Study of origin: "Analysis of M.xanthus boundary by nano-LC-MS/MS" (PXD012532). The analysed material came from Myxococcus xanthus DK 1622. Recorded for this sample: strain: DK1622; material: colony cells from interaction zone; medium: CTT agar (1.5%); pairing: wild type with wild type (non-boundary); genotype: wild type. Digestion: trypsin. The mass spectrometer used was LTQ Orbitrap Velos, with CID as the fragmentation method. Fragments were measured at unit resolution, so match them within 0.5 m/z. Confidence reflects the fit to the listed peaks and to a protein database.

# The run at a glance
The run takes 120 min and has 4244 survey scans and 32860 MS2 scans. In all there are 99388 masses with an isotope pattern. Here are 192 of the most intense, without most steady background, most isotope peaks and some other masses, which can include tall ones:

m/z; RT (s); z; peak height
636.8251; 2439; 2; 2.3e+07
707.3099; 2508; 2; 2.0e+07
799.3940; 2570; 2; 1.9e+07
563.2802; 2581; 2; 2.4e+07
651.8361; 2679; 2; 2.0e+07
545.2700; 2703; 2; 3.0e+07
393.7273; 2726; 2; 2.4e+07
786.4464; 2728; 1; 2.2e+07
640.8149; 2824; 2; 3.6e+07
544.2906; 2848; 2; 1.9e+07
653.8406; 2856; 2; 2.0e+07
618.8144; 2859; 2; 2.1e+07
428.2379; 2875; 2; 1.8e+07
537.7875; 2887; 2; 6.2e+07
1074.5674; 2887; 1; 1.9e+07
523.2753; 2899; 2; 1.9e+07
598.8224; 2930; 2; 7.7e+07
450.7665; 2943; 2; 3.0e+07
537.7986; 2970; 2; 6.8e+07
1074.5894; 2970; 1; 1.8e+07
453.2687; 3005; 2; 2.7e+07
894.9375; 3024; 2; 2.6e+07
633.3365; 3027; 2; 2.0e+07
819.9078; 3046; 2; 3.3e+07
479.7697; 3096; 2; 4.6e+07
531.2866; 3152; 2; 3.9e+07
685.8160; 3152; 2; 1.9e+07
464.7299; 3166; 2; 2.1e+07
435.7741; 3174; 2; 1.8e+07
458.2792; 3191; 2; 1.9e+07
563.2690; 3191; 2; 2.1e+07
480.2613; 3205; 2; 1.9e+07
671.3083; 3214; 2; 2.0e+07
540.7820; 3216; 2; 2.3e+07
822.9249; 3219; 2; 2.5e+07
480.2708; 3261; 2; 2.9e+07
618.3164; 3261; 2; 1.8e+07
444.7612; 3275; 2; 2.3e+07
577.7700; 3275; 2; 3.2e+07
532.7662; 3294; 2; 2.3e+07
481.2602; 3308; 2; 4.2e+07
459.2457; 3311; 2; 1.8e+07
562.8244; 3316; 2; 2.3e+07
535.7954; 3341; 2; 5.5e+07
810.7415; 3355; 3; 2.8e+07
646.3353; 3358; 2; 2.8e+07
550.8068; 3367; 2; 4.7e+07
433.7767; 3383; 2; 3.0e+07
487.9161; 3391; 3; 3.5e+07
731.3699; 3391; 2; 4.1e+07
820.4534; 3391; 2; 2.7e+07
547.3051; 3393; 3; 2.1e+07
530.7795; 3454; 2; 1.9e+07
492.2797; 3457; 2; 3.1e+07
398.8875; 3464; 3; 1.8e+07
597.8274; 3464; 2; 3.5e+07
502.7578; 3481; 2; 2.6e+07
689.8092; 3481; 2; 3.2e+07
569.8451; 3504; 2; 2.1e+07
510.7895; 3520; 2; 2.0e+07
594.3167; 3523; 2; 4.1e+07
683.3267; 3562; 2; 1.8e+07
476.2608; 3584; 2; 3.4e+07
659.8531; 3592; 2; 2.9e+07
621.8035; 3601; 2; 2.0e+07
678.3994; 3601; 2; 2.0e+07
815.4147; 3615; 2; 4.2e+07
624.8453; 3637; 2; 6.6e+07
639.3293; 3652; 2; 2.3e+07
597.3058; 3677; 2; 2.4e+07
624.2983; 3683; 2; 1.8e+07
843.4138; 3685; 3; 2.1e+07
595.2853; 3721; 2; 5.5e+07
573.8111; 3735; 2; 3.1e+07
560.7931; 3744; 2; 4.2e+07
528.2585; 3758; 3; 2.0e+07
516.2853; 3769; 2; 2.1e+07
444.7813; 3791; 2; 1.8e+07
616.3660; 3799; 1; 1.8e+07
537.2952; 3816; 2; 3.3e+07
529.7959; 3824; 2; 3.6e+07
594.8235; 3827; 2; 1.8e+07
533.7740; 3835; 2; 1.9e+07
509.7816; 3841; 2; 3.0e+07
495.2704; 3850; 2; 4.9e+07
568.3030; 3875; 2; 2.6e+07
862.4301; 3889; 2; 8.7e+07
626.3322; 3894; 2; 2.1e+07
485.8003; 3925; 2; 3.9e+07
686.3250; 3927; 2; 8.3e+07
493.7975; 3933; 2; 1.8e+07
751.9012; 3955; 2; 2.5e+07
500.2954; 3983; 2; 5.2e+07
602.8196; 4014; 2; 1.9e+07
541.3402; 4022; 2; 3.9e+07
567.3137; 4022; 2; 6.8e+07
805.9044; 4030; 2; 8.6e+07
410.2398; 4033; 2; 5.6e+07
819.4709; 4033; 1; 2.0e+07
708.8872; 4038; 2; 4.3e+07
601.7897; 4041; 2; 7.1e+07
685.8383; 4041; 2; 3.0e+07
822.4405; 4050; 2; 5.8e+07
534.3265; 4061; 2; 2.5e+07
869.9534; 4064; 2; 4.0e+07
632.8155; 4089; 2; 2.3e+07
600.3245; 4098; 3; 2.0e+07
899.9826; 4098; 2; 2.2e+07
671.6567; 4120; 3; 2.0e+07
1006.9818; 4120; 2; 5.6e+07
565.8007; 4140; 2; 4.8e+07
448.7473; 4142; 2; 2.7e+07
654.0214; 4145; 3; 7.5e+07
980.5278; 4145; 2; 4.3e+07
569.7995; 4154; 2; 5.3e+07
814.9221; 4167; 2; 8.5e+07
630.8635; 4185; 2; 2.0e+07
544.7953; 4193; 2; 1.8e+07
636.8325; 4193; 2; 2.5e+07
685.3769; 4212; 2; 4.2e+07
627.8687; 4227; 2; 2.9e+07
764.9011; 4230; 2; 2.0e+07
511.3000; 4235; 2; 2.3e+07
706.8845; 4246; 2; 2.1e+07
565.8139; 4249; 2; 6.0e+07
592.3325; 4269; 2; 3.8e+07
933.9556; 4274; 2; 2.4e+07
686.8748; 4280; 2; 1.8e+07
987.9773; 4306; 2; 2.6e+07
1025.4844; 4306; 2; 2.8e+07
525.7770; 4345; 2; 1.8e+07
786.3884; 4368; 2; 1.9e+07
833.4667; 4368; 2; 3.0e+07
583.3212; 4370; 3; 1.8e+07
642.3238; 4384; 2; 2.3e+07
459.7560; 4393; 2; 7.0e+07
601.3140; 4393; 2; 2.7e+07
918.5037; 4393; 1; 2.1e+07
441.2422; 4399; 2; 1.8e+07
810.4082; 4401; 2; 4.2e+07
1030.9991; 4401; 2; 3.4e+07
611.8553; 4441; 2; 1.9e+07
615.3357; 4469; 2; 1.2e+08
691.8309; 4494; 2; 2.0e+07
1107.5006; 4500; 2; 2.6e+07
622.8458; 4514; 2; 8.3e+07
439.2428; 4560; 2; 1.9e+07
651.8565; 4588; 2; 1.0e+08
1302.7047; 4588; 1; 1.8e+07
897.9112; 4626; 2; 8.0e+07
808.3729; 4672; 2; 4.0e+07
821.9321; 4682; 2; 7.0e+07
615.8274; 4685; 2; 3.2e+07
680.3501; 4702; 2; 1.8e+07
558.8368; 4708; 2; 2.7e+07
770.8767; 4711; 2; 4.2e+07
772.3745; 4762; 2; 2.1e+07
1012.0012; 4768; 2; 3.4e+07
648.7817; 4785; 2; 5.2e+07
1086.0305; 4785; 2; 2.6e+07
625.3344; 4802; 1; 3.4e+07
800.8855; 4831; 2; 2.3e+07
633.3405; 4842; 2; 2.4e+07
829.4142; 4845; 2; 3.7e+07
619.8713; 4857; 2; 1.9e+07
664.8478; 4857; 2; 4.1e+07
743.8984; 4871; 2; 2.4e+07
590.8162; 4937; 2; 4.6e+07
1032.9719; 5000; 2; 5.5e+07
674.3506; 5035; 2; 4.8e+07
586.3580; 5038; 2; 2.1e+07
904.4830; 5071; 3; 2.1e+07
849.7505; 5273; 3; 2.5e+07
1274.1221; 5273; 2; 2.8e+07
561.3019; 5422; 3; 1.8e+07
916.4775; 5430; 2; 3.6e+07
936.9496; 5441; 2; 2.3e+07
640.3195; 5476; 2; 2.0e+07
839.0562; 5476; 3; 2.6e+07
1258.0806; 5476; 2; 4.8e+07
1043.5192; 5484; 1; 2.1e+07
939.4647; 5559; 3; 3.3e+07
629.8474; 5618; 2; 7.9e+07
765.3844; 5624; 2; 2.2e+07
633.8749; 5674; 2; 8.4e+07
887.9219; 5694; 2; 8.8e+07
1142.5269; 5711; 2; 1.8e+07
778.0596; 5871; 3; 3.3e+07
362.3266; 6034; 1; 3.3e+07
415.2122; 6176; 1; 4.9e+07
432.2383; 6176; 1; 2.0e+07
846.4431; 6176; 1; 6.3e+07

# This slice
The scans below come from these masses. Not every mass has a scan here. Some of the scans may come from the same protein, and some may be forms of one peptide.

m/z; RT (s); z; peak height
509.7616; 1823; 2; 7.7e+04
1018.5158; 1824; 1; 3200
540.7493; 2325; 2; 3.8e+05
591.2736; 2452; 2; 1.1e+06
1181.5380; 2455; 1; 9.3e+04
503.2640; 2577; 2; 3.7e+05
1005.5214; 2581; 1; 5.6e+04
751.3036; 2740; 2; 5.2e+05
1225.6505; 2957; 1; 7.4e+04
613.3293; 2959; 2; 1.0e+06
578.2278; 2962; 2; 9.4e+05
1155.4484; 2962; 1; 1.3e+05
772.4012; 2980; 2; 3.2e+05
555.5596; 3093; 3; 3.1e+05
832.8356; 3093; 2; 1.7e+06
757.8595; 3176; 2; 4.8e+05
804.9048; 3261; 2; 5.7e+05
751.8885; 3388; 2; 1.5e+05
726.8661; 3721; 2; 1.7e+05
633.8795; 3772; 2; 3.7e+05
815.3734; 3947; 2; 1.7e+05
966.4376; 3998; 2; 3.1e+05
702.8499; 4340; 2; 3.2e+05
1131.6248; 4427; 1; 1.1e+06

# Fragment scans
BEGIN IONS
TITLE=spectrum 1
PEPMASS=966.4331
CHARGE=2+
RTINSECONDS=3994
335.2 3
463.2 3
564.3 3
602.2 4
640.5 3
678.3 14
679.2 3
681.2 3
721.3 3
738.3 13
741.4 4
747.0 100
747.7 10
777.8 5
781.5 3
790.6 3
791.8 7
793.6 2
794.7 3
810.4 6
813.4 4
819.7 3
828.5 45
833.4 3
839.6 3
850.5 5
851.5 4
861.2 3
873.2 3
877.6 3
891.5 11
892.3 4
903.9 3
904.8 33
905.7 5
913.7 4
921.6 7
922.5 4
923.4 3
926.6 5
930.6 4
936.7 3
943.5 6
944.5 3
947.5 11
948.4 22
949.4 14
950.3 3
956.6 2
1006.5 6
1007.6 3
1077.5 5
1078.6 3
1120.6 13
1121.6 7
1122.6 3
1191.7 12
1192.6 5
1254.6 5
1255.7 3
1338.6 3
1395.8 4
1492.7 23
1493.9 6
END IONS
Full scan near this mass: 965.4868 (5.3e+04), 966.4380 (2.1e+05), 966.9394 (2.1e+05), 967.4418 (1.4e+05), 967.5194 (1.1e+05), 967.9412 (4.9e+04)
Annotated peaks: y2 +C(+57.02)R 335.2 | y3 +Q 463.2 | y4 +T 564.3 | y5 +N 678.3 | y7 +NV 891.5 | y8 +D 1006.5 | y9 +A 1077.5 | y10 +N 1191.7 | y11 +F 1338.6 | y12 +G 1395.8 | y13 +P 1492.7 | y13 2+ 747.0 | y14 2+ +Y 828.5 | b6 741.4 | b8 +NA 926.6 | b11 +DNV 1254.6 | y5 isotope 679.2 | y7 isotope 892.3 | y8 isotope 1007.6 | y9 isotope 1078.6 | y10 isotope 1192.6 | b11 isotope 1255.7 | y13 isotope 1493.9
Best hit: IYYPGFNADNVNTQC(+57.02)R [99%]
Protein: SGNH/GDSL hydrolase family protein (MXAN_0133, Q1DG08)

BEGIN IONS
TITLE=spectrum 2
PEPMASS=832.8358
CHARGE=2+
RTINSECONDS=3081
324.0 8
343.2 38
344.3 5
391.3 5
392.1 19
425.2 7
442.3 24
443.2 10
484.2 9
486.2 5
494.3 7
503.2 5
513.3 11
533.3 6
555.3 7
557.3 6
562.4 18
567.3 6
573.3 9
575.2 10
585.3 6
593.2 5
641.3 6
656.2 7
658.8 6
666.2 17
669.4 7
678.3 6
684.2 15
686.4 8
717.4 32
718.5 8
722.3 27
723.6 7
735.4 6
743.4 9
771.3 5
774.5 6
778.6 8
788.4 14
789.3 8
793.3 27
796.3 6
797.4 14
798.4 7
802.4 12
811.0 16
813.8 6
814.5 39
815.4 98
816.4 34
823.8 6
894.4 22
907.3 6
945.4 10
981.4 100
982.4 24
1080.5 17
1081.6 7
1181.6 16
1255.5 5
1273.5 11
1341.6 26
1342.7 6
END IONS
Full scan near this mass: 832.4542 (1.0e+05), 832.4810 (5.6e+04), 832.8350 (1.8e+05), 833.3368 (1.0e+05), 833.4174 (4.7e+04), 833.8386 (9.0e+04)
Annotated peaks: y3 +GC(+57.02)R 392.1 | y5 +GL 562.4 | y6 +C(+57.02) 722.3 | y7 +A 793.3 | y8 +T 894.4 | y9 +S 981.4 | y10 +V 1080.5 | y11 +T 1181.6 | y12 +C(+57.02) 1341.6 | b2 +YC(+57.02) 324.0 | b3 +C(+57.02) 484.2 | b4 +T 585.3 | b5 +V 684.2 | b6 +S 771.3 | b11 1273.5 | b4-H2O 567.3 | b5-H2O 666.2 | b11-H2O 1255.5 | a4 557.3 | a5 656.2 | y9 isotope 982.4 | y10 isotope 1081.6 | y12 isotope 1342.7
Best hit: YC(+57.02)C(+57.02)TVSTAC(+57.02)GLGC(+57.02)R [99%]
Protein: Uncharacterized protein (MXAN_4524, Q1D3T1)

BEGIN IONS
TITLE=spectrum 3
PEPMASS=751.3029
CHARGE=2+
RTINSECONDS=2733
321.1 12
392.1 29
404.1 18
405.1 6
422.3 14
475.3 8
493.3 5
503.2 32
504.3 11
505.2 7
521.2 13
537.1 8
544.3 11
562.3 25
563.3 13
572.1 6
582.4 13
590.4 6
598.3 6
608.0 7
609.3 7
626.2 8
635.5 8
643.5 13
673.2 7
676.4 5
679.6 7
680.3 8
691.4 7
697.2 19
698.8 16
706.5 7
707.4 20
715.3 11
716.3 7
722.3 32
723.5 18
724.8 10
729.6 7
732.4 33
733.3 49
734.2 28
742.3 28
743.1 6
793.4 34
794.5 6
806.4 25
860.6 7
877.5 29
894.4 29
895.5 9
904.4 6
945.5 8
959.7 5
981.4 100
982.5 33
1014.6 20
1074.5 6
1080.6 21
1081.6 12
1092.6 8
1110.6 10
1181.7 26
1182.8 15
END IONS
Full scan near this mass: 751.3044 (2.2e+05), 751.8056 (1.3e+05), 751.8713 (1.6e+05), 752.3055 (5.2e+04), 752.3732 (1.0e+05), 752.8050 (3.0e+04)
Against scan 2, this peptide measures about 163.07 Da lighter. The peaks in common include that scan's y3, y5, y6, y7, y8, y9, y10 and y11. Moved by the same mass: scan 2's b3 to 321.1 (b2 here), b4 to 422.3 (b3 here), b5 to 521.2 (b4 here), b11 to 1110.6 (b10 here).
Annotated peaks: y3 +GC(+57.02)R 392.1 | y5 +GL 562.3 | y6 +C(+57.02) 722.3 | y7 +A 793.4 | y8 +T 894.4 | y9 +S 981.4 | y10 +V 1080.6 | y11 +T 1181.7 | b2 +C(+57.02)C(+57.02) 321.1 | b3 +T 422.3 | b4 +V 521.2 | b10 1110.6 | y5-H2O 544.3 | y11-H2O 2+ 582.4 | b3-H2O 404.1 | b4-H2O 503.2 | a4 493.3 | parent-H2O 2+ 742.3 | b4-H2O isotope 504.3 | y5 isotope 563.3 | y7 isotope 794.5 | y8 isotope 895.5 | y9 isotope 982.5 | y10 isotope 1081.6 | y11 isotope 1182.8
Best hit: C(+57.02)C(+57.02)TVSTAC(+57.02)GLGC(+57.02)R [99%]
Protein: Uncharacterized protein (MXAN_4524, Q1D3T1)

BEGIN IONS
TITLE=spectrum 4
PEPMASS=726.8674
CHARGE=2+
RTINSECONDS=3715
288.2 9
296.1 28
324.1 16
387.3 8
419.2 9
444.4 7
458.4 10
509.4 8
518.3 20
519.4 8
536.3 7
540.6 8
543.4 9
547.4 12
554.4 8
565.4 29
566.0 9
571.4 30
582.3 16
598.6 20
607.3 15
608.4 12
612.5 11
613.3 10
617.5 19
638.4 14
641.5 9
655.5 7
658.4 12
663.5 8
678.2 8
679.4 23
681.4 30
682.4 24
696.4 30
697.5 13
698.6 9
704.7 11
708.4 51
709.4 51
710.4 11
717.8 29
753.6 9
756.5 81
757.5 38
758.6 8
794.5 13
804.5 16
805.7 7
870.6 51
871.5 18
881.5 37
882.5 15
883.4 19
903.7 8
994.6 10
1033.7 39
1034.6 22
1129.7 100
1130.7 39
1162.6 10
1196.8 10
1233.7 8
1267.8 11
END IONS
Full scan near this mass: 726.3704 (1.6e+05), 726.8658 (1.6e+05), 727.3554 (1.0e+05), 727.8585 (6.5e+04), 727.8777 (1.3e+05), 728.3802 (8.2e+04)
Annotated peaks: -
Best hit: no reliable match

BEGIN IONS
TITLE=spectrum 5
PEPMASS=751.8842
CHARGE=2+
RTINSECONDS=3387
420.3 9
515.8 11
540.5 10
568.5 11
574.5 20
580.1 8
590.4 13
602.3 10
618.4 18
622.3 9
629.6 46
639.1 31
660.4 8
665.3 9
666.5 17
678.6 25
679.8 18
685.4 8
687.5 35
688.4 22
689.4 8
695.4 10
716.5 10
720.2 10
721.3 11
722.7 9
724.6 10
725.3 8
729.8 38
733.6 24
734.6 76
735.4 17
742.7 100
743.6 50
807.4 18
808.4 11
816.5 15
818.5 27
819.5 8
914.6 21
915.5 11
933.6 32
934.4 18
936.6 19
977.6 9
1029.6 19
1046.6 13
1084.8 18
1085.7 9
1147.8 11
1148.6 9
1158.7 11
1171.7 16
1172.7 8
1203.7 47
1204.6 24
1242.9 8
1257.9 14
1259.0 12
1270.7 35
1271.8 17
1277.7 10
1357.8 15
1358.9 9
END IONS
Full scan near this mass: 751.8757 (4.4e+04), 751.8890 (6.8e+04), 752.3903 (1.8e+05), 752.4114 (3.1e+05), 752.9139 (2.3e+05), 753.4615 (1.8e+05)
Annotated peaks: y5 618.4 | y7 +AE 818.5 | y8 +D 933.6 | y9 +L 1046.6 | y10 +T 1147.8 | y10 2+ 574.5 | y11 2+ +E 639.1 | y12 2+ +L 695.4 | b6 685.4 | parent-H2O 2+ 742.7 | y7 isotope 819.5 | y8 isotope 934.4 | y10 isotope 1148.6
Best hit: LLETLDAEAEKDR [99%]
Protein: Maltooligosyltrehalose synthase (treY, Q1DC38)

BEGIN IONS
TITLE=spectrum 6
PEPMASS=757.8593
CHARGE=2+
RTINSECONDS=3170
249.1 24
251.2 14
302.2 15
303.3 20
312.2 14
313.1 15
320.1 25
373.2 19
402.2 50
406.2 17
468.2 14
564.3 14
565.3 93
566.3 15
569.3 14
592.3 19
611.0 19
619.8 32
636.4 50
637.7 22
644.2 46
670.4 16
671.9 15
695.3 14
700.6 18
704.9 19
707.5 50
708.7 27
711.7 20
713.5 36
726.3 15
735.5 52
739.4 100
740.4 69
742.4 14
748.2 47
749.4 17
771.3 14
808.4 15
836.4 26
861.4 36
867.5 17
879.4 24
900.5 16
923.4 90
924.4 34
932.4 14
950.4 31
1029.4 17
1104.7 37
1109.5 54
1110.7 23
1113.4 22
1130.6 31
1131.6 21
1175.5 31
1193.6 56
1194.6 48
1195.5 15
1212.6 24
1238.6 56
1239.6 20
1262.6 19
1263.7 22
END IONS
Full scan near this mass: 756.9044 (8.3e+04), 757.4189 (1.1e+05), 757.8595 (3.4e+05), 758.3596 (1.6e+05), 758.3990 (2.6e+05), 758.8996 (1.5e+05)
Annotated peaks: y2 +QR 303.3 | y3 +V 402.2 | y4 +Y 565.3 | y5 +A 636.4 | y6 +A 707.5 | y7 +E 836.4 | y8 +S 923.4 | y10 +GE 1109.5 | y11 +E 1238.6 | y11 2+ 619.8 | b3 +YIE 406.2 | b5 +GE 592.3 | b7 +SE 808.4 | b8 +A 879.4 | b9 +A 950.4 | b10 +Y 1113.4 | b11 +V 1212.6 | b8-H2O 861.4 | b9-H2O 932.4 | a2 249.1 | a5 564.3 | y4 isotope 566.3 | y8 isotope 924.4 | y10 isotope 1110.7 | y11 isotope 1239.6
Best hit: YIEGESEAAYVQR [99%]
Protein: SGNH/GDSL hydrolase family protein (MXAN_0133, Q1DG08)

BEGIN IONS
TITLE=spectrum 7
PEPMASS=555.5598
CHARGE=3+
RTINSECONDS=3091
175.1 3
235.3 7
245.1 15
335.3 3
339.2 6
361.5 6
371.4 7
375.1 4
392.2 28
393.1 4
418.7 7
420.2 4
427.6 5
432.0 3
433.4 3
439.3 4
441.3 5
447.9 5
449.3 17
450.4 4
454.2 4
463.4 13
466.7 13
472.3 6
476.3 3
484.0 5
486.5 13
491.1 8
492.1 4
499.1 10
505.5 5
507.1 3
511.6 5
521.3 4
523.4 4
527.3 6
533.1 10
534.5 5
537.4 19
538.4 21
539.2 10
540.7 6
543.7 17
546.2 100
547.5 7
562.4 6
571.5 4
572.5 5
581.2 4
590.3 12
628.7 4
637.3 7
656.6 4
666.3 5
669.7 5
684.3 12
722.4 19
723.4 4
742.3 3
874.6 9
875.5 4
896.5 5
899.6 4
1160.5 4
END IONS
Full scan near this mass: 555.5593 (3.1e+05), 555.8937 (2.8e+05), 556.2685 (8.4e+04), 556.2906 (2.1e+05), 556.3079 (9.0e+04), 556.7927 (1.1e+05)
The same neutral mass as scan 2, in a different charge state and at about the same time. The peaks in common include scan 2's b5, y3, y5 and y6.
Annotated peaks: y1 +R 175.1 | y2 +C(+57.02) 335.3 | y3 +G 392.2 | y5 +GL 562.4 | y6 +C(+57.02) 722.4 | y8 2+ +TA 447.9 | y10 2+ +VS 540.7 | b5 684.3 | b8 2+ +STA 472.3 | b10 +C(+57.02)G 1160.5 | b11 2+ +L 637.3 | y3-NH3 375.1 | b8-H2O 2+ 463.4 | b9-H2O 2+ or b9-NH3 2+ 543.7 | y3 isotope 393.1 | y6 isotope 723.4
Best hit: YC(+57.02)C(+57.02)TVSTAC(+57.02)GLGC(+57.02)R [99%]
Protein: Uncharacterized protein (MXAN_4524, Q1D3T1)

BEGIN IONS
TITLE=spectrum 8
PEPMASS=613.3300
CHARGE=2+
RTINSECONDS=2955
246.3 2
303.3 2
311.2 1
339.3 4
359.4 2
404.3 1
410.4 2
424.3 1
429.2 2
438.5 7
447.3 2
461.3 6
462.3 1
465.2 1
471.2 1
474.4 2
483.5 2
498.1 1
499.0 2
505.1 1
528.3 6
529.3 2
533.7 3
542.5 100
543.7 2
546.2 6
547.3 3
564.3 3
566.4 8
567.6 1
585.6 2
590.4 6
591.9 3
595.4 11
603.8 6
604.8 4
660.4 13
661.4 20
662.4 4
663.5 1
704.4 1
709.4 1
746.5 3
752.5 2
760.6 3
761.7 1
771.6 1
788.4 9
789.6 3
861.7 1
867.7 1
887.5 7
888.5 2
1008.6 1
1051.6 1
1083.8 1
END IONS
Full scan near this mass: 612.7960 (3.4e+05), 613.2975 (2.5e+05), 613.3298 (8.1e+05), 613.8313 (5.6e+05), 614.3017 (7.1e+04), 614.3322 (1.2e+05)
Annotated peaks: y4 474.4 | y6 +GE 660.4 | y7 +Q 788.4 | y8 +V 887.5 | y10 2+ +PV 542.5 | b4 339.3 | b5 +V 438.5 | b6 +Q 566.4 | a7 595.4 | y7 isotope 789.6 | y8 isotope 888.5
Best hit: AAPVVQGEDLAR [99%]
Protein: SGNH/GDSL hydrolase family protein (MXAN_0133, Q1DG08)

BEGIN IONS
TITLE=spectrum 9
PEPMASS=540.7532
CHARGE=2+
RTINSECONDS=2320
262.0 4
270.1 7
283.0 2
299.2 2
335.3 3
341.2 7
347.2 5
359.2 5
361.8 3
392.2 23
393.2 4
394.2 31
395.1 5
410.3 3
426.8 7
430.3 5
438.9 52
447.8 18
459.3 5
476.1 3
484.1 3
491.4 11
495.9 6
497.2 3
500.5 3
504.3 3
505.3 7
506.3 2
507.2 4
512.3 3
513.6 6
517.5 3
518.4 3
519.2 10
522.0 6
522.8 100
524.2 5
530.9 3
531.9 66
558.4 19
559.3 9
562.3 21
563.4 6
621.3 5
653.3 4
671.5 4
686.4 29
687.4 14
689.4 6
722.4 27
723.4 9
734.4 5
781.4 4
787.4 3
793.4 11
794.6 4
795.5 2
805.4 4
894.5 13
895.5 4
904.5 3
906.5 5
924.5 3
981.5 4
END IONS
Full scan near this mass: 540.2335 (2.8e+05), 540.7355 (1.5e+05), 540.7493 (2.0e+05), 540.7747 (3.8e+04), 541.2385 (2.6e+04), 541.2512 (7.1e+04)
Against scan 3, the neutral mass is about 421.10 Da lighter. Shared peaks include scan 3's y3, y5, y6, y7, y8 and y9. Moved by the same mass: scan 3's b10 to 689.4 (b7 here).
Annotated peaks: y2 +C(+57.02)R 335.3 | y3 +G 392.2 | y4 +L 505.3 | y5 +G 562.3 | y6 +C(+57.02) 722.4 | y7 +A 793.4 | y8 +T 894.5 | y8 2+ 447.8 | y9 +S 981.5 | y9 2+ 491.4 | b4 359.2 | b5 +C(+57.02) 519.2 | b7 +GL 689.4 | b9 +GC(+57.02) 906.5 | y8-H2O 2+ 438.9 | b3-H2O 270.1 | b4-H2O 341.2 | b6-H2O 558.4 | b7-H2O 671.5 | parent-H2O 2+ 531.9 | y3 isotope 393.2 | y4 isotope 506.3 | b6-H2O isotope 559.3 | y5 isotope 563.4 | y6 isotope 723.4 | y7 isotope 794.6 | y8 isotope 895.5
Best hit: VSTAC(+57.02)GLGC(+57.02)R [99%]
Protein: Uncharacterized protein (MXAN_4524, Q1D3T1)

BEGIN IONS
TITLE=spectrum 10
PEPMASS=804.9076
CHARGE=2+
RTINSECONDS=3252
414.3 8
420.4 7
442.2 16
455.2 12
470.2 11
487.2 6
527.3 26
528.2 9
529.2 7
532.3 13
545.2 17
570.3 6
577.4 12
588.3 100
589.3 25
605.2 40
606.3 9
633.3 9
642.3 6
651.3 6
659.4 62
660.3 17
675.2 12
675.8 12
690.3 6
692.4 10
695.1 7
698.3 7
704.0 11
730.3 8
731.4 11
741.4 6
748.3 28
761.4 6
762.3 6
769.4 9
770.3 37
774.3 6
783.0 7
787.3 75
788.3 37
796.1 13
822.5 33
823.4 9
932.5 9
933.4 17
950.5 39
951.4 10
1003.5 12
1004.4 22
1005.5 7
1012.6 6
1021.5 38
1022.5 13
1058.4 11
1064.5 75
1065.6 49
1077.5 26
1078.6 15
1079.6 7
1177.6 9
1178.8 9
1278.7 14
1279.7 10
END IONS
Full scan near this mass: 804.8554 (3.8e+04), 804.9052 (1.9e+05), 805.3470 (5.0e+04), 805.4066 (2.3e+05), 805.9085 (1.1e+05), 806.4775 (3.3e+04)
Annotated peaks: y4 420.4 | y6 +PA 588.3 | y8 +YA 822.5 | y9 +Q 950.5 | y10 +N 1064.5 | y11 +I 1177.6 | y12 +T 1278.7 | y13 2+ +Q 704.0 | b5 545.2 | b7 +NQ 787.3 | b9 +YA 1021.5 | y6-H2O 570.3 | b4-H2O 414.3 | b5-H2O 527.3 | b9-H2O 1003.5 | b9-NH3 1004.4 | y7 or b6 659.4 | b7-H2O or y14 2+ 769.4 | b8-H2O or y9-H2O 932.5 | b8-NH3 or y9-NH3 933.4 | parent-H2O 2+ 796.1 | y6 isotope 589.3 | b7 isotope 788.3 | y8 isotope 823.4 | y9 isotope 951.4 | b9-NH3 isotope 1005.5 | b9 isotope 1022.5 | y10 isotope 1065.6 | y12 isotope 1279.7
Best hit: AMQTINQYAPATATK [99%]
Protein: SGNH/GDSL hydrolase family protein (MXAN_0133, Q1DG08)

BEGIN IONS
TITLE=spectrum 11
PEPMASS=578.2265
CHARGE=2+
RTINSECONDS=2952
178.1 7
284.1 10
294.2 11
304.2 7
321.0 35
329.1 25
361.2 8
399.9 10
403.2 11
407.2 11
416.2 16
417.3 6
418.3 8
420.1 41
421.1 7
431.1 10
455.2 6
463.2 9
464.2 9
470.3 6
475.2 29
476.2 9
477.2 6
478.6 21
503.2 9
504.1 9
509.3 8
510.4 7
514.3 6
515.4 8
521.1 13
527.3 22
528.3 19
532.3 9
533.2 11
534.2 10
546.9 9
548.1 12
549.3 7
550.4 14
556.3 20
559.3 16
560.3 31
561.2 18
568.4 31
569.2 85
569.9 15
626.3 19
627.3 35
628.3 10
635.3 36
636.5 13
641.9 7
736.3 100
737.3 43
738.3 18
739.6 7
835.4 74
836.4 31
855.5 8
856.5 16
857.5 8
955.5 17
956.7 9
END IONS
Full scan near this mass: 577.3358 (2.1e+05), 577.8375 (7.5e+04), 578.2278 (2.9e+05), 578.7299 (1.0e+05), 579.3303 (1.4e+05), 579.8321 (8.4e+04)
Annotated peaks: y2 +WR 361.2 | y3 +G 418.3 | y4 +G 475.2 | y5 +C(+57.02) 635.3 | y6 +T 736.3 | y7 +V 835.4 | b2 +C(+57.02)C(+57.02) 321.0 | b3 +V 420.1 | b4 +T 521.1 | b4-H2O 503.2 | parent-H2O 2+ 569.2 | b3 isotope 421.1 | y4 isotope 476.2 | y5 isotope 636.5 | y6 isotope 737.3 | y7 isotope 836.4
Best hit: C(+57.02)C(+57.02)VTC(+57.02)GGWR [99%]
Protein: Uncharacterized protein (MXAN_4524, Q1D3T1)

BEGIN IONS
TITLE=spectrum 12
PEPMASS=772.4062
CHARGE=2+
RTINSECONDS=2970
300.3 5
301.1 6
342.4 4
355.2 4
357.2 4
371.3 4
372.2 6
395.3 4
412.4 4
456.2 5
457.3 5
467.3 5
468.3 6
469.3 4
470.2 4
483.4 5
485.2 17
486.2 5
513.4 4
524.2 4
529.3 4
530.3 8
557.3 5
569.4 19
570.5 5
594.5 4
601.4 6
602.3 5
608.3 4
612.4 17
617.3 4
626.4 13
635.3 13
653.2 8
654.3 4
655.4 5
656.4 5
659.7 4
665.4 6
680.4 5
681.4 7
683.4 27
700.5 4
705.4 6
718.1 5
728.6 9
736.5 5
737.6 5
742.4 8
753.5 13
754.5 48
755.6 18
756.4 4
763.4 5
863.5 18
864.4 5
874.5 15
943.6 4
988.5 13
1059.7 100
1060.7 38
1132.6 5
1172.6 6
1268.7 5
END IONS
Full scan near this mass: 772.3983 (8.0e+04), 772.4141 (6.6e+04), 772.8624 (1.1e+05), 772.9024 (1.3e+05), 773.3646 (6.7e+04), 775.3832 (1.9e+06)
Annotated peaks: y6 705.4 | y8 +SA 863.5 | y10 +PV 1059.7 | y11 2+ +Q 594.5 | y13 2+ +DG 680.4 | b3 +AID 300.3 | b4 +G 357.2 | b5 +Q 485.2 | b7 +PV 681.4 | b5-H2O 467.3 | b5-NH3 468.3 | parent-H2O 2+ 763.4 | b5 isotope 486.2 | y8 isotope 864.4 | y10 isotope 1060.7
Best hit: AIDGQPVSATNETLK [99%]
Protein: Uncharacterized protein (MXAN_4524, Q1D3T1)

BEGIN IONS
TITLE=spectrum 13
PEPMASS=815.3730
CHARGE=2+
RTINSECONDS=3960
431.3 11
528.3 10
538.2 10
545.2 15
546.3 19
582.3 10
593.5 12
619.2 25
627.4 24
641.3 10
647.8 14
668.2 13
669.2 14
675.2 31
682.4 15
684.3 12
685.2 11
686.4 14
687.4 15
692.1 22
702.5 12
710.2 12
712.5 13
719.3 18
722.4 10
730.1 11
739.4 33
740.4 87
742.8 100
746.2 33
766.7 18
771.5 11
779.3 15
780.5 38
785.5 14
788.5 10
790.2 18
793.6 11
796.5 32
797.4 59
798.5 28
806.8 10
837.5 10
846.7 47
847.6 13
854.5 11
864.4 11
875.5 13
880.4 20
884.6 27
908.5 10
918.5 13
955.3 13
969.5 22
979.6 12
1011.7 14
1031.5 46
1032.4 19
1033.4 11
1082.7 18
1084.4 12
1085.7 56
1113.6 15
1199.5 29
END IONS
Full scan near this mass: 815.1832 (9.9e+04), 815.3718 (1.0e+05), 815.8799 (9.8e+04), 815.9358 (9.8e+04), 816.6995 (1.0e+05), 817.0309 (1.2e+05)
Annotated peaks: y6 675.2 | y7 +A 746.2 | y8 +E 875.5 | y10 +PL 1085.7 | y11 +N 1199.5 | b4 431.3 | b5 +N 545.2 | b9 955.3 | b5-NH3 528.3
Best hit: AMDINPLEAPSDNDK [90%]
Protein: Uncharacterized protein (MXAN_4524, Q1D3T1)

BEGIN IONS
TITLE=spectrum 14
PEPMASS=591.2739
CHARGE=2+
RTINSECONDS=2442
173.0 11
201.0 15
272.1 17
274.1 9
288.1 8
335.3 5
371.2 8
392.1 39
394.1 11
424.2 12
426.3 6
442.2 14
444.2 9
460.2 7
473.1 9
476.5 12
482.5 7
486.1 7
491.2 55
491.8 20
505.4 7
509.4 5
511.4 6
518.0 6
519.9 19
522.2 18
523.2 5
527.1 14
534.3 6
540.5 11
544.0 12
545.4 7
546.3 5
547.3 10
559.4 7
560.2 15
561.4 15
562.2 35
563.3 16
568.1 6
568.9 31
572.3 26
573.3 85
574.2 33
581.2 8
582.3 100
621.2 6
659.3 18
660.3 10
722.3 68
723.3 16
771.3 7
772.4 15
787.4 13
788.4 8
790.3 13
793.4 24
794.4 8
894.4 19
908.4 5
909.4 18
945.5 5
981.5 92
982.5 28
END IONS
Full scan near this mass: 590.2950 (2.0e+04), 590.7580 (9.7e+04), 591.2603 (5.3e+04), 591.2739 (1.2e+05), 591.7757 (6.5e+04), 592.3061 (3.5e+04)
Relative to scan 9, the neutral mass is about 101.04 Da heavier. Shared peaks include that scan's y3, y4, y5, y6, y7, y8, y9 and y9 2+. Shifted by that mass: scan 9's b4 to 460.2 (b5 here), b7 to 790.3 (b8 here).
Annotated peaks: y2 +C(+57.02)R 335.3 | y3 +G 392.1 | y4 +L 505.4 | y5 +G 562.2 | y6 +C(+57.02) 722.3 | y7 +A 793.4 | y8 +T 894.4 | y9 +S 981.5 | y9 2+ 491.2 | b2 +TV 201.0 | b3 +S 288.1 | b5 +TA 460.2 | b8 +C(+57.02)GL 790.3 | y5-NH3 545.4 | b4-H2O 371.2 | b5-H2O 442.2 | b7-H2O 659.3 | b8-H2O 772.4 | a2 173.0 | parent-H2O 2+ 582.3 | y5 isotope 563.3 | y6 isotope 723.3 | y7 isotope 794.4 | y9 isotope 982.5
Best hit: TVSTAC(+57.02)GLGC(+57.02)R [99%]
Protein: Uncharacterized protein (MXAN_4524, Q1D3T1)

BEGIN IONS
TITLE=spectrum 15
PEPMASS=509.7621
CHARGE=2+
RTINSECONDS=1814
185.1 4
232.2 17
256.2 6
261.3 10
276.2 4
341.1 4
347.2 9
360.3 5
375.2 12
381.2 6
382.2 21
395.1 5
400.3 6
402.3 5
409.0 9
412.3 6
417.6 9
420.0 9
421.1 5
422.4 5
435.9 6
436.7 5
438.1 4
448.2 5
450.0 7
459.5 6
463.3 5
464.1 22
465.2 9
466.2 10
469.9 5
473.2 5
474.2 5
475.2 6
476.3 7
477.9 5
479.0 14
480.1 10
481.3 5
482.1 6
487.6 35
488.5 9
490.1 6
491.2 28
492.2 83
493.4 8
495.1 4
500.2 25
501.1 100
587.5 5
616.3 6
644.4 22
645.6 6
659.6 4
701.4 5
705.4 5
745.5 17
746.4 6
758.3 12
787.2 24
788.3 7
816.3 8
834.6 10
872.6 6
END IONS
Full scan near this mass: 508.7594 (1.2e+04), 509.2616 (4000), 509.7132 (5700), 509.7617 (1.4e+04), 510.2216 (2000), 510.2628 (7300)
Annotated peaks: y2 +NK 261.3 | y3 +V 360.3 | y5 +QV 587.5 | y6 +G 644.4 | y7 +T 745.5 | y8 +A 816.3 | y8 2+ 409.0 | b4 375.2 | b8 758.3 | b9 +N 872.6 | b2-H2O 185.1 | b3-H2O 256.2 | a4 347.2 | parent-H2O 2+ 501.1 | y6 isotope 645.6 | y7 isotope 746.4
Best hit: DSATGQVVNK [99%]
Protein: SGNH/GDSL hydrolase family protein (MXAN_0133, Q1DG08)

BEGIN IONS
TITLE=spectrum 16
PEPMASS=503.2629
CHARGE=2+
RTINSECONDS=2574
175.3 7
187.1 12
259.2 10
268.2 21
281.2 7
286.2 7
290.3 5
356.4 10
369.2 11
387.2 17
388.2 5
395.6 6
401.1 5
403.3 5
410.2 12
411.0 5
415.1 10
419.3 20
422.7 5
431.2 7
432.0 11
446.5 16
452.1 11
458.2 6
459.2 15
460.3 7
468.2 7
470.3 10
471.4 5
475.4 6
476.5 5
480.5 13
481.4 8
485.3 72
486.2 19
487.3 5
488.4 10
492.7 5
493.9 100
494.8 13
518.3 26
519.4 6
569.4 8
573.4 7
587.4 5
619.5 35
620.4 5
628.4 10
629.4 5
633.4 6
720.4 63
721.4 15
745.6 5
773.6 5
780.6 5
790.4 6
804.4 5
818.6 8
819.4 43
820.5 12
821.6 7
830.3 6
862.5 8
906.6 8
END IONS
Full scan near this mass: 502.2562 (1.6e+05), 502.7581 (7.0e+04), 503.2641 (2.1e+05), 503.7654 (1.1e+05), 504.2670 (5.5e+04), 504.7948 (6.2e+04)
Annotated peaks: y1 +R 175.3 | y3 +ED 419.3 | y4 +V 518.3 | y5 +T 619.5 | y6 +T 720.4 | y7 +V 819.4 | y7 2+ 410.2 | b2 +VS 187.1 | b3 +V 286.2 | b4 +T 387.2 | b5 +T 488.4 | b6 +V 587.4 | b3-H2O 268.2 | b4-H2O 369.2 | b5-H2O 470.3 | b6-H2O 569.4 | parent-H2O 2+ 493.9 | b4 isotope 388.2 | y4 isotope 519.4 | y5 isotope 620.4 | y6 isotope 721.4 | y7 isotope 820.5
Best hit: VSVTTVEDR [99%]
Protein: Uncharacterized protein (MXAN_4524, Q1D3T1)

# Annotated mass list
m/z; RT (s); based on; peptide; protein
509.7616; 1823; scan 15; DSATGQVVNK; SGNH/GDSL hydrolase family protein (Q1DG08)
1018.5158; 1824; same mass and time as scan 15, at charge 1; DSATGQVVNK; SGNH/GDSL hydrolase family protein (Q1DG08)
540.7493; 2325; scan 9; VSTAC(+57.02)GLGC(+57.02)R; Uncharacterized protein (Q1D3T1)
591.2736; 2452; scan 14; TVSTAC(+57.02)GLGC(+57.02)R; Uncharacterized protein (Q1D3T1)
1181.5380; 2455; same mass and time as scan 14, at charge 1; TVSTAC(+57.02)GLGC(+57.02)R; Uncharacterized protein (Q1D3T1)
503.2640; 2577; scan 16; VSVTTVEDR; Uncharacterized protein (Q1D3T1)
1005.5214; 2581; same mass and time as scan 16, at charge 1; VSVTTVEDR; Uncharacterized protein (Q1D3T1)
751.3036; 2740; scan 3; C(+57.02)C(+57.02)TVSTAC(+57.02)GLGC(+57.02)R; Uncharacterized protein (Q1D3T1)
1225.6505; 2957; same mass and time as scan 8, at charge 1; AAPVVQGEDLAR; SGNH/GDSL hydrolase family protein (Q1DG08)
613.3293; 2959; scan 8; AAPVVQGEDLAR; SGNH/GDSL hydrolase family protein (Q1DG08)
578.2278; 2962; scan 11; C(+57.02)C(+57.02)VTC(+57.02)GGWR; Uncharacterized protein (Q1D3T1)
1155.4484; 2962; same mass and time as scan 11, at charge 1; C(+57.02)C(+57.02)VTC(+57.02)GGWR; Uncharacterized protein (Q1D3T1)
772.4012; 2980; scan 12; AIDGQPVSATNETLK; Uncharacterized protein (Q1D3T1)
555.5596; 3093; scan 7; YC(+57.02)C(+57.02)TVSTAC(+57.02)GLGC(+57.02)R; Uncharacterized protein (Q1D3T1)
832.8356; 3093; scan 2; YC(+57.02)C(+57.02)TVSTAC(+57.02)GLGC(+57.02)R; Uncharacterized protein (Q1D3T1)
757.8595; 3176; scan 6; YIEGESEAAYVQR; SGNH/GDSL hydrolase family protein (Q1DG08)
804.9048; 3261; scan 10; AMQTINQYAPATATK; SGNH/GDSL hydrolase family protein (Q1DG08)
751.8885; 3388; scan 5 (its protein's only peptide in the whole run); LLETLDAEAEKDR; treY (rests on one peptide)
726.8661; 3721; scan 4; unknown; -
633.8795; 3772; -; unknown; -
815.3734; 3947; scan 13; AMDINPLEAPSDNDK; Uncharacterized protein (Q1D3T1)
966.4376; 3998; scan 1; IYYPGFNADNVNTQC(+57.02)R; SGNH/GDSL hydrolase family protein (Q1DG08)
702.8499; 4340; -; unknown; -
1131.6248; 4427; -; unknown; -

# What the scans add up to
- Scans 1, 6, 8, 10 and 15: 5 peptides of SGNH/GDSL hydrolase family protein (MXAN_0133, Q1DG08). These scans cover residues 71-82, 165-179, 184-209 and 262-274 of its 350 residues.
- Scans 2, 3, 7, 9, 11, 12, 13, 14 and 16: 8 peptides of Uncharacterized protein (MXAN_4524, Q1D3T1). These scans cover residues 46-60, 112-135, 139-147 and 156-169 of its 172 residues.